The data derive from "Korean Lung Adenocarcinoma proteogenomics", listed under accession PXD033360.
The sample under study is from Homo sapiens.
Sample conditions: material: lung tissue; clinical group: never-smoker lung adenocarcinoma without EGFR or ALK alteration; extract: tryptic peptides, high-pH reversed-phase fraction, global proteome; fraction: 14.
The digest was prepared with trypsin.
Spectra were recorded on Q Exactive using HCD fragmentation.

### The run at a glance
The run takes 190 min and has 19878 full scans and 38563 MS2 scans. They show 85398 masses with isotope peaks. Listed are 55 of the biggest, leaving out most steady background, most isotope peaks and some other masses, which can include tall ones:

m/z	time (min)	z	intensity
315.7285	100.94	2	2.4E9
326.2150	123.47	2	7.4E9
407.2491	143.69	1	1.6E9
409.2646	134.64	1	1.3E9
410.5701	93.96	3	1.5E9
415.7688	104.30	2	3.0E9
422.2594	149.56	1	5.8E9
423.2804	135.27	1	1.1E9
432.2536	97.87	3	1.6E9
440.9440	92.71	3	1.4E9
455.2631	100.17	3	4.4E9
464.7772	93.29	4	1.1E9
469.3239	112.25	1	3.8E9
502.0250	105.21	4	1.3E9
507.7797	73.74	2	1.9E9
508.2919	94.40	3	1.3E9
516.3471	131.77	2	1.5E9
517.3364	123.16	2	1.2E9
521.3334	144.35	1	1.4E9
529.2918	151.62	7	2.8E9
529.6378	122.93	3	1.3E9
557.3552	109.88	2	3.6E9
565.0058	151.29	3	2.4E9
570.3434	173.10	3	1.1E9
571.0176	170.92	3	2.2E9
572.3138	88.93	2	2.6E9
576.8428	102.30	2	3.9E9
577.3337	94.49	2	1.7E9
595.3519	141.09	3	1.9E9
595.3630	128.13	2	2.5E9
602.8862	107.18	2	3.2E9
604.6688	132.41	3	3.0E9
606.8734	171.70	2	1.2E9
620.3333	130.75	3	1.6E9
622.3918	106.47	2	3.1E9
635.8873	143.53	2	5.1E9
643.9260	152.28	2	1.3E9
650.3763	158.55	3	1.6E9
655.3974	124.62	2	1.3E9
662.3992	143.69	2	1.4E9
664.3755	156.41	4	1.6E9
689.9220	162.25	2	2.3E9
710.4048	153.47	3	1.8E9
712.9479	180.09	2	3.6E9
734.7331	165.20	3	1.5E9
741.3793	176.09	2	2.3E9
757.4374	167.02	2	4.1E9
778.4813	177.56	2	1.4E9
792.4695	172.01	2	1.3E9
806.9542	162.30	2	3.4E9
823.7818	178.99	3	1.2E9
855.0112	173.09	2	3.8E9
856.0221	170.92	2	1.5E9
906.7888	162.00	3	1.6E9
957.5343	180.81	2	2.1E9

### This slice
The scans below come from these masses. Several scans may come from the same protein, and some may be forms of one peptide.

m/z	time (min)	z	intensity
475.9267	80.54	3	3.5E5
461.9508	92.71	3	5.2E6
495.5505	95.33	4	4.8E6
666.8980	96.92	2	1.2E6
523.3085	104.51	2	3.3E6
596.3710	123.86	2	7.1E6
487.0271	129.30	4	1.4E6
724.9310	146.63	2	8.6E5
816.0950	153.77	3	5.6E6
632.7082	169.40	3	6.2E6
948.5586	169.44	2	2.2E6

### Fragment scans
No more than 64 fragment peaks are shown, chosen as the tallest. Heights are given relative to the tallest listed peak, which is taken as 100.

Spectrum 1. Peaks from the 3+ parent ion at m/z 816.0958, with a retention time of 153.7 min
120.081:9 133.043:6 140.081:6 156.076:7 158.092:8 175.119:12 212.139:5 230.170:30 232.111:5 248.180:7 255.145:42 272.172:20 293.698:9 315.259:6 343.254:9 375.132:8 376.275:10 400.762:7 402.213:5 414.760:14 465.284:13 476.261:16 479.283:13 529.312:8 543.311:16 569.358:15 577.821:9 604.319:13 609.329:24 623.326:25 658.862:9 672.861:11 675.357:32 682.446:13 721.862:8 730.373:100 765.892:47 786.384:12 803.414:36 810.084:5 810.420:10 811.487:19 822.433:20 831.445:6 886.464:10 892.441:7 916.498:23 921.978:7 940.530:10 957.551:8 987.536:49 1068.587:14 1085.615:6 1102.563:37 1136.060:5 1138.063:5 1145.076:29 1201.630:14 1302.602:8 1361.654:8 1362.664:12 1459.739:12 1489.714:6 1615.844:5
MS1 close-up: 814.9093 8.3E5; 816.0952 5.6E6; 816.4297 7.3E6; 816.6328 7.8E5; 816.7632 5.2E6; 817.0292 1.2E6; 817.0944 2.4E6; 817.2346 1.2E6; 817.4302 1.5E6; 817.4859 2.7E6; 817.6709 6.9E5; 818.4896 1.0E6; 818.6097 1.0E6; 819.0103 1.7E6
Ranked matches:
#1 (+229.16)-LSRLEEQC(+57.02)VDALQAQGFPR	0.99
Source protein: 5-oxoprolinase (OPLAH, O14841)
Peaks accounted for: 730.373: b10(2+), 987.536: y9, 765.892: b11(2+), 255.145: y2-NH3, 1102.563: y10, 803.414: y7, 675.357: y6, 230.170: whole tag, 623.326: b8(2+), 916.498: y8, 822.433: b12(2+), 272.172: y2, 811.487: b5-NH3, 543.311: b7(2+), 476.261: y4, 569.358: b3-NH3, 1201.630: y11, 414.760: b5(2+), 1068.587: b7-NH3, 479.283: b6(2+), 682.446: b4-NH3, 604.319: y5, 1362.664: y12 M+1, 1459.739: b10, 175.119: y1, 786.384: y7-NH3, 672.861: b9(2+), 886.464: b13(2+), 940.530: b6-NH3, 810.420: precursor-NH3(3+), 120.081: Imm-F, 343.254: b1, 293.698: b3(2+), 721.862: b10-NH3(2+), 957.551: b6, 158.092: y1-NH3, 1361.654: y12, 375.132: internal C(+57.02)VD, 921.978: b14(2+), 1085.615: b7, 1489.714: y13, 315.259: a1, 133.043: Imm-C(cam), 810.084: precursor-H2O(3+), 402.213: y7(2+)

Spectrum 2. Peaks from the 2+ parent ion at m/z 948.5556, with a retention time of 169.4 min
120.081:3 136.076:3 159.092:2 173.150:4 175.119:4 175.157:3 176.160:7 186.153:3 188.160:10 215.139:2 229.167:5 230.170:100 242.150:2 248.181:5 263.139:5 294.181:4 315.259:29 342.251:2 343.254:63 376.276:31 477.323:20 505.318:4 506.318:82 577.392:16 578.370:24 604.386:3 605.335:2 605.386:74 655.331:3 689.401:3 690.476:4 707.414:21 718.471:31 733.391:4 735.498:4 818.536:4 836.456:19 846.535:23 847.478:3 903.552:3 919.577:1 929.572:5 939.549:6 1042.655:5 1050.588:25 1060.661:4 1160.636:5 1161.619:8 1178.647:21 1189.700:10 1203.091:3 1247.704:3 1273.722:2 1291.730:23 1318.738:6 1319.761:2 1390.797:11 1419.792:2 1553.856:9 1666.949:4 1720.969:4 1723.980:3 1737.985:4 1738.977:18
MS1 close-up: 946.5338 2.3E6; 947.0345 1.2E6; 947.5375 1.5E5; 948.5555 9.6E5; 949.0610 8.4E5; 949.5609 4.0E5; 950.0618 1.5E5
Ranked matches:
#1 (+229.16)-LYVIQTLEETTK(+229.16)	0.99
Source protein: TBC1 domain family member 8B (TBC1D8B, Q0IIM8)
Peaks accounted for: 230.170: whole tag, 506.318: b2, 605.386: b3, 343.254: b1, 376.276: y1, 718.471: b4, 315.259: a1, 1050.588: y7, 578.370: y3, 846.535: b5, 1291.730: y9, 707.414: y4, 1178.647: y8, 477.323: y2, 836.456: y5, 577.392: a3, 1390.797: y10, 1189.700: b8, 1553.856: y11, 1161.619: y8-NH3, 1318.738: b9, 939.549: precursor-H2O(2+), 263.139: internal YV, 929.572: b6-H2O, 1160.636: y8-H2O, 1042.655: b7-H2O, 818.536: a5, 1060.661: b7, 690.476: a4, 689.401: y4-H2O, 136.076: Imm-Y, 242.150: internal IQ, 215.139: internal TL, 1419.792: b10, 1273.722: y9-H2O

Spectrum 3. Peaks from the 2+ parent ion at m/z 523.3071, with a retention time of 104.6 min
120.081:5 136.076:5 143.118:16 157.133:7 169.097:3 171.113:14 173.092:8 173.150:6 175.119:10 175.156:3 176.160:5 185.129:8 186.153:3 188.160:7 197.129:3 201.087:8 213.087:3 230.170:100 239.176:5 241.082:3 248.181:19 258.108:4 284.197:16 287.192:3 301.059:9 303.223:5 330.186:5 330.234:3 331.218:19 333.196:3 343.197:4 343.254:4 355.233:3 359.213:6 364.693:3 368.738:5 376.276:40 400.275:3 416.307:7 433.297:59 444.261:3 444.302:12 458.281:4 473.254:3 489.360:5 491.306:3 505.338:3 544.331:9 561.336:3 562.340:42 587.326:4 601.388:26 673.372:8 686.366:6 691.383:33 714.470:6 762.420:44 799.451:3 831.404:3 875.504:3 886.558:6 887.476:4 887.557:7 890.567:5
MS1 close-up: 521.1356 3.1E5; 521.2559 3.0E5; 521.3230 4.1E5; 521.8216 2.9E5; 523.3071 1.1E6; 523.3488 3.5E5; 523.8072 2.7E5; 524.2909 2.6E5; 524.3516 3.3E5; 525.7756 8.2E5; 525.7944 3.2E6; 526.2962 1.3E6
Ranked matches:
#1 GLIAEEGK(+229.16)	0.99
Source protein: TBC1 domain family member 8B (TBC1D8B, Q0IIM8)
Peaks accounted for: 230.170: whole tag, 433.297: y2, 762.420: y5, 562.340: y3, 376.276: y1, 691.383: y4, 284.197: b3, 143.118: a2, 171.113: b2, 544.331: y3-H2O, 173.092: internal AE-CO, 673.372: y4-H2O, 185.129: internal IA, 201.087: internal AE, 157.133: internal IA-CO, 875.504: y6, 355.233: b4

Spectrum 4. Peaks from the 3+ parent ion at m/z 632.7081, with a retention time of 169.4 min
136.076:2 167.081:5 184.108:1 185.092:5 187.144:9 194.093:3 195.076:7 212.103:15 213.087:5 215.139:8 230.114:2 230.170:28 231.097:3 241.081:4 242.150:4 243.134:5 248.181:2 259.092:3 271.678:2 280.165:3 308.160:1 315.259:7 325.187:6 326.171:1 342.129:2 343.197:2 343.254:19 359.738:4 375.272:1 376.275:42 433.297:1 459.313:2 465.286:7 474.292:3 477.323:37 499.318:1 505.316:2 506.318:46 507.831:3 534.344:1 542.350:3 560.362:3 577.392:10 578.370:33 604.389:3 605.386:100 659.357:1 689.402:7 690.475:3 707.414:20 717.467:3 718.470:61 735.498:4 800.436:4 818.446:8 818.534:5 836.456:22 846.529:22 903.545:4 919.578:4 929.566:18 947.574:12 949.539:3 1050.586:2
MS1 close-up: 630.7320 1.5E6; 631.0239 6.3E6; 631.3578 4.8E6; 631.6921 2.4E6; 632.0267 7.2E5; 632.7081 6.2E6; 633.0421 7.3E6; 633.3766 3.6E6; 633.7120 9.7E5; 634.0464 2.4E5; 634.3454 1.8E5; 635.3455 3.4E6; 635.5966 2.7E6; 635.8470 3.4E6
The same neutral mass as scan 2, at another charge and at about the same time. The peaks in common include that scan's b4, b5, y1, y2, y3, y4, y5 and y7.
Ranked matches:
#1 (+229.16)-LYVIQTLEETTK(+229.16)	0.99
Source protein: TBC1 domain family member 8B (TBC1D8B, Q0IIM8)
Peaks accounted for: 605.386: b3, 718.470: b4, 506.318: b2, 376.275: y1, 477.323: y2, 578.370: y3, 230.170: whole tag, 846.529: b5, 836.456: y5, 707.414: y4, 343.254: b1, 929.566: b6-H2O, 212.103: internal QT-H2O, 947.574: b6, 577.392: a3, 187.144: internal TL-CO, 818.446: y5-H2O, 215.139: internal TL, 689.402: y4-H2O, 315.259: a1, 325.187: internal IQT-H2O, 213.087: internal ET-H2O, 818.534: a5, 243.134: internal LE, 919.578: a6, 241.081: internal EE-H2O, 242.150: internal IQ, 690.475: a4, 949.539: y6, 560.362: y3-H2O, 259.092: internal EE, 231.097: internal ET, 1050.586: y7, 459.313: y2-H2O, 136.076: Imm-Y, 230.114: internal QT, 343.197: internal IQT

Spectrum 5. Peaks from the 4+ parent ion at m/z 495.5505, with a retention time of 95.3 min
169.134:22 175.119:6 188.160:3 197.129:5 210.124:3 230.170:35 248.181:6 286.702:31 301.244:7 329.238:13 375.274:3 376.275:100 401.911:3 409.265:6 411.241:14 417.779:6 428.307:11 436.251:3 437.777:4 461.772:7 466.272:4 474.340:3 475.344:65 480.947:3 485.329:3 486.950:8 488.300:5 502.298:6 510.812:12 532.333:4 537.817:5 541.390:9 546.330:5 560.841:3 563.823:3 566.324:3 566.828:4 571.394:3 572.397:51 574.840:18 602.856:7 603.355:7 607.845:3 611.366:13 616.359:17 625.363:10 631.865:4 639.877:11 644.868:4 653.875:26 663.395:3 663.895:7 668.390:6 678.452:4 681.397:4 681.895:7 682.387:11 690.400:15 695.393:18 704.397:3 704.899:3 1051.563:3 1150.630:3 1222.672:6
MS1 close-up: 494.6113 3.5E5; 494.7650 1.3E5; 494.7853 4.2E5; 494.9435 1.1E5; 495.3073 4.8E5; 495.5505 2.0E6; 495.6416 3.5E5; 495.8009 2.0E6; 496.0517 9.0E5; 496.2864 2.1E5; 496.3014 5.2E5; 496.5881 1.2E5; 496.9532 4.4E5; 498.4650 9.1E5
Ranked matches:
#1 (+229.16)-VVLHRGEAGTGTPVK(+229.16)	0.99
Source protein: 5-oxoprolinase (OPLAH, O14841)
Peaks accounted for: 376.275: y1, 475.344: y2, 572.397: y3, 230.170: whole tag, 286.702: y3(2+), 653.875: b11(2+), 169.134: internal PV-CO, 574.840: b9(2+), 695.393: b12-H2O(2+), 616.359: b10-H2O(2+), 329.238: b1, 510.812: b7(2+), 428.307: b2, 625.363: b10(2+), 541.390: b3, 301.244: a1, 502.298: b7-NH3(2+), 417.779: b5(2+), 409.265: b5-NH3(2+), 197.129: internal PV, 537.817: b8-NH3(2+), 546.330: b8(2+), 566.828: b9-NH3(2+) M+1, 644.868: b11-H2O(2+), 678.452: b4, 437.777: b6-NH3(2+), 436.251: b11(3+), 704.899: b12(2+) M+1, 566.324: b9-NH3(2+), 704.397: b12(2+)

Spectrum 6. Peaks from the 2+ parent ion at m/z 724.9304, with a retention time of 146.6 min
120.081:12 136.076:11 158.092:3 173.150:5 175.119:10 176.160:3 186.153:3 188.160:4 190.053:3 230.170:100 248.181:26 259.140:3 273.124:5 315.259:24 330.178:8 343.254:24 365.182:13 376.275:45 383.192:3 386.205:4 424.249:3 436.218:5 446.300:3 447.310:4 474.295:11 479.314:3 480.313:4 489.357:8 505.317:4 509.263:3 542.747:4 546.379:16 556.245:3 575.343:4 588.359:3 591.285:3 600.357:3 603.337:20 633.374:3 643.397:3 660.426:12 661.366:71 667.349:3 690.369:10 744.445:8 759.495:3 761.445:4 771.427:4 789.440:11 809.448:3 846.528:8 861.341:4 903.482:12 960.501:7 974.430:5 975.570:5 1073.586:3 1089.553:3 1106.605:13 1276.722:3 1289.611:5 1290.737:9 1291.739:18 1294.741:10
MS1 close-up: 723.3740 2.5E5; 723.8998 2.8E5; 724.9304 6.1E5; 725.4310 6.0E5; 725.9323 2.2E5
Ranked matches:
#1 (+229.16)-IMESVNGLK(+229.16)	0.99
Source protein: Superkiller complex protein 2 (SKIC2, Q15477)
Peaks accounted for: 230.170: whole tag, 376.275: y1, 343.254: b1, 315.259: a1, 603.337: b3, 546.379: y3, 1106.605: y8, 660.426: y4, 903.482: b6, 474.295: b2, 789.440: b5, 690.369: b4, 846.528: y6, 489.357: y2, 960.501: b7, 975.570: y7, 575.343: a3, 761.445: a5, 771.427: b5-H2O, 1073.586: b8, 759.495: y5, 446.300: a2, 643.397: y4-NH3

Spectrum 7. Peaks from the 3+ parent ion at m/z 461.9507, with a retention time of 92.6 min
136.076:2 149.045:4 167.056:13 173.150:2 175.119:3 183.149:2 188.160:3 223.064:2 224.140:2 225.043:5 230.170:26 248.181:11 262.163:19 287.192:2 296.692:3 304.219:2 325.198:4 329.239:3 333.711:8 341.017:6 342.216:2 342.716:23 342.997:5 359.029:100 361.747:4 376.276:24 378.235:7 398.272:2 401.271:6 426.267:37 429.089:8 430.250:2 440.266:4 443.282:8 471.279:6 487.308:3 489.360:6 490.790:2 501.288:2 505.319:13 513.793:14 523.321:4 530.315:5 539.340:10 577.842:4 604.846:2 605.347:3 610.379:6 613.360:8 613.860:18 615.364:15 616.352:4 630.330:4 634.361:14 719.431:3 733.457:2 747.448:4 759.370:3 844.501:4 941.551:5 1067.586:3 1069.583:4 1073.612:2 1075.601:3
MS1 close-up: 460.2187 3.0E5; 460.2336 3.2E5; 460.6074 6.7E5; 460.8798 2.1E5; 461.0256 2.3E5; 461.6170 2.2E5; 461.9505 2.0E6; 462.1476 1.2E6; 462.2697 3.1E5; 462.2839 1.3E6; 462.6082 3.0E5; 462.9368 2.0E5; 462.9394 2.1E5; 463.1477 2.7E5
Ranked matches:
#1 (+229.16)-GRPPLEEK(+229.16)	0.99
Source protein: Pleckstrin homology domain-containing family A member 2 (PLEKHA2, Q9HB19)
Peaks accounted for: 426.267: b2-NH3, 230.170: whole tag, 376.276: y1, 262.163: b3-NH3(2+), 634.361: y3, 505.319: y2, 471.279: y6(2+), 941.551: y6, 844.501: y5, 747.448: y4, 616.352: y3-H2O, 523.321: b3-NH3, 440.266: b6(2+), 487.308: y2-H2O, 287.192: b1, 733.457: b5-NH3

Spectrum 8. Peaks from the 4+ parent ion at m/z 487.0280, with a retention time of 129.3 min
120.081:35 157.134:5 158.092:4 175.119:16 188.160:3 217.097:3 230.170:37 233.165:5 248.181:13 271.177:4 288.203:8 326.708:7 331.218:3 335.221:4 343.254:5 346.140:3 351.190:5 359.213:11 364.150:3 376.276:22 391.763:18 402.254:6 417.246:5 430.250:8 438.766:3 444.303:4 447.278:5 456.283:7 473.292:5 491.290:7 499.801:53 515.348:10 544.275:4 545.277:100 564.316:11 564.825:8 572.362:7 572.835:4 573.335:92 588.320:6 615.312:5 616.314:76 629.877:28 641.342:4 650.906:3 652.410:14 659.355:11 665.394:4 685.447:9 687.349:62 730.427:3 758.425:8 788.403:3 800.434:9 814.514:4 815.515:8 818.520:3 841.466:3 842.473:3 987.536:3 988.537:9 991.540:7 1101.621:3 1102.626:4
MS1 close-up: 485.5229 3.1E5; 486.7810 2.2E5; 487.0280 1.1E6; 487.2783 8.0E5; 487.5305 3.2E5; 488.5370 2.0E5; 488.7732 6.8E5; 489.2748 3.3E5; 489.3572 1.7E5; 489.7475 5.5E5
Ranked matches:
#1 (+229.16)-EADAALFSELHRK(+229.16)	0.99
Source protein: Gamma-tubulin complex component 3 (TUBGCP3, Q96CW5)
Peaks accounted for: 545.277: b3, 573.335: y7(2+), 616.314: b4, 687.349: b5, 499.801: y6(2+), 230.170: whole tag, 120.081: Imm-F, 629.877: y8(2+), 376.276: y1, 391.763: y4(2+), 652.410: y3-NH3, 659.355: a5, 359.213: b1, 515.348: y2-NH3, 800.434: b6, 758.425: y11(2+), 430.250: b2, 564.825: y7-NH3(2+), 491.290: y6-NH3(2+), 326.708: y3-NH3(2+), 456.283: y5(2+), 402.254: a2, 588.320: a4, 447.278: y5-H2O(2+), 335.221: y3(2+), 665.394: y9(2+), 331.218: a1, 364.150: internal FSE, 346.140: internal FSE-H2O

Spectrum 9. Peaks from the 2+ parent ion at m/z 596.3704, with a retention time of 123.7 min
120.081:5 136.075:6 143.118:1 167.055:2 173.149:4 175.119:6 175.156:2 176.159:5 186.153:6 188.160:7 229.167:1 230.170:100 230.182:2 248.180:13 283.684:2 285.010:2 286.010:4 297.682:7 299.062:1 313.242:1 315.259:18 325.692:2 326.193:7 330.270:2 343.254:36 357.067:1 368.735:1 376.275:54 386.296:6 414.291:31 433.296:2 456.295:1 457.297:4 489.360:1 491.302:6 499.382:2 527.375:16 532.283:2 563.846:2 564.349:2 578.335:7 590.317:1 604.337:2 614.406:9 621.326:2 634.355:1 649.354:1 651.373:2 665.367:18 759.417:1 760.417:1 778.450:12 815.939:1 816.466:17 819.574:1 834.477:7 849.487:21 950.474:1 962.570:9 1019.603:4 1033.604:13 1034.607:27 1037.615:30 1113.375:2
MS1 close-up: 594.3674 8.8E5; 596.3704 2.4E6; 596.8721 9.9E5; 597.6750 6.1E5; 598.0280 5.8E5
Ranked matches:
#1 (+229.16)-LALSSDK(+229.16)	0.99
Source protein: COMM domain-containing protein 8 (COMMD8, Q9NX08)
Peaks accounted for: 230.170: whole tag, 376.275: y1, 343.254: b1, 414.291: b2, 849.487: y6, 315.259: a1, 665.367: y4, 816.466: b6, 527.375: b3, 778.450: y5, 614.406: b4, 578.335: y3, 491.302: y2, 386.296: a2, 499.382: a3

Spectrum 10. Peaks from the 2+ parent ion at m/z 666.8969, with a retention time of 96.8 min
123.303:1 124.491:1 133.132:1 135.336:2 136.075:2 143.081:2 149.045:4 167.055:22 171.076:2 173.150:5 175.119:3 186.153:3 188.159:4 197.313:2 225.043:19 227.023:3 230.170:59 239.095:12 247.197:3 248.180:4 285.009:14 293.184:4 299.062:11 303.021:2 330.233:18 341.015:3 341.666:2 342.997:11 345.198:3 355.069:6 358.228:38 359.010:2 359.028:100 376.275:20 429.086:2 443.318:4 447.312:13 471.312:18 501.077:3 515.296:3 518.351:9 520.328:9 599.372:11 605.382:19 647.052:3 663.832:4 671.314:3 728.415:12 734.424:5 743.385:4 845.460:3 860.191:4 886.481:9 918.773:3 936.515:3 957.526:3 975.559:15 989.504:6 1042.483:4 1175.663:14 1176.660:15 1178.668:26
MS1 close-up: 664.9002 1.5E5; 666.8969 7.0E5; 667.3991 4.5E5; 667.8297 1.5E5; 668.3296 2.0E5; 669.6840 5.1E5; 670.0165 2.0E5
Ranked matches:
#1 (+229.16)-QLQESAAK(+229.16)	0.99
Source protein: HAUS augmin-like complex subunit 7 (HAUS7, Q99871)
Peaks accounted for: 230.170: whole tag, 358.228: b1, 376.275: y1, 605.382: y4, 330.233: a1, 471.312: b2, 975.559: y7, 447.312: y2, 728.415: b4, 599.372: b3, 518.351: y3, 886.481: b6, 734.424: y5, 443.318: a2, 957.526: b7, 845.460: y6-NH3

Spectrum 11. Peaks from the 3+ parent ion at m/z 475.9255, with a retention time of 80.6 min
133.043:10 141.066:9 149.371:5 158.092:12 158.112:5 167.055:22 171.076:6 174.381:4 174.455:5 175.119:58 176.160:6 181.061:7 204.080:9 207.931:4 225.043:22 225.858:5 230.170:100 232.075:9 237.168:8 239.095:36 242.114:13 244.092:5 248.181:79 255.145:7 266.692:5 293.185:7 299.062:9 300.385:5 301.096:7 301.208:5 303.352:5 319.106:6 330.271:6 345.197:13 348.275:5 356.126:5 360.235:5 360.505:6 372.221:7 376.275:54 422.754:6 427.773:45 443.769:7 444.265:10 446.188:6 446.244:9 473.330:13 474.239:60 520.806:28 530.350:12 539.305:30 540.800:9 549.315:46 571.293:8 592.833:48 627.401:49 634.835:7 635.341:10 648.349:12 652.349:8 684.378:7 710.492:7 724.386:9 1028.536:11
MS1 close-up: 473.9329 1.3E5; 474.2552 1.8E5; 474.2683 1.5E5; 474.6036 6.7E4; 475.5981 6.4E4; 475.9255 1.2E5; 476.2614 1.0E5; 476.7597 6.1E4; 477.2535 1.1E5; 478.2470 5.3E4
Ranked matches:
#1 (+42.01)-AQSGGEARPGPK(+229.16)	0.99
Source protein: La-related protein 6 (LARP6, Q9BRS8)
Peaks accounted for: 230.170: whole tag, 376.275: y1, 627.401: y4, 592.833: y10(2+), 549.315: y9(2+), 427.773: y6(2+), 520.806: y8(2+), 242.114: b2, 473.330: y2, 530.350: y3, 648.349: y11-NH3(2+), 540.800: y9-NH3(2+), 237.168: y2(2+), 244.092: internal GGE

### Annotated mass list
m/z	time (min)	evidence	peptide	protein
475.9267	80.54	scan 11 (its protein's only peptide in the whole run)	(+42.01)-AQSGGEARPGPK(+229.16)	LARP6 (rests on one peptide)
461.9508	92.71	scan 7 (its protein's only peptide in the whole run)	(+229.16)-GRPPLEEK(+229.16)	PLEKHA2 (rests on one peptide)
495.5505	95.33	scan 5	(+229.16)-VVLHRGEAGTGTPVK(+229.16)	OPLAH
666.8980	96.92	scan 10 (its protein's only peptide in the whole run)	(+229.16)-QLQESAAK(+229.16)	HAUS7 (rests on one peptide)
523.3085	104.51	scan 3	GLIAEEGK(+229.16)	TBC1D8B
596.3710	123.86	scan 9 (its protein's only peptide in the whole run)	(+229.16)-LALSSDK(+229.16)	COMMD8 (rests on one peptide)
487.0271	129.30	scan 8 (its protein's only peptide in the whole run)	(+229.16)-EADAALFSELHRK(+229.16)	TUBGCP3 (rests on one peptide)
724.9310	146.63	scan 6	(+229.16)-IMESVNGLK(+229.16)	SKIC2
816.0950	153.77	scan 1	(+229.16)-LSRLEEQC(+57.02)VDALQAQGFPR	OPLAH
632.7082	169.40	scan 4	(+229.16)-LYVIQTLEETTK(+229.16)	TBC1D8B
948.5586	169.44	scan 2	(+229.16)-LYVIQTLEETTK(+229.16)	TBC1D8B

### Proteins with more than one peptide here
- Scans 1 and 5: 2 peptides of 5-oxoprolinase (OPLAH, O14841). These scans cover residues 140-154 and 551-569 of its 1288 residues.
- Scans 2, 3 and 4: 2 peptides of TBC1 domain family member 8B (TBC1D8B, Q0IIM8). These scans cover residues 121-128 and 770-781 of its 1120 residues.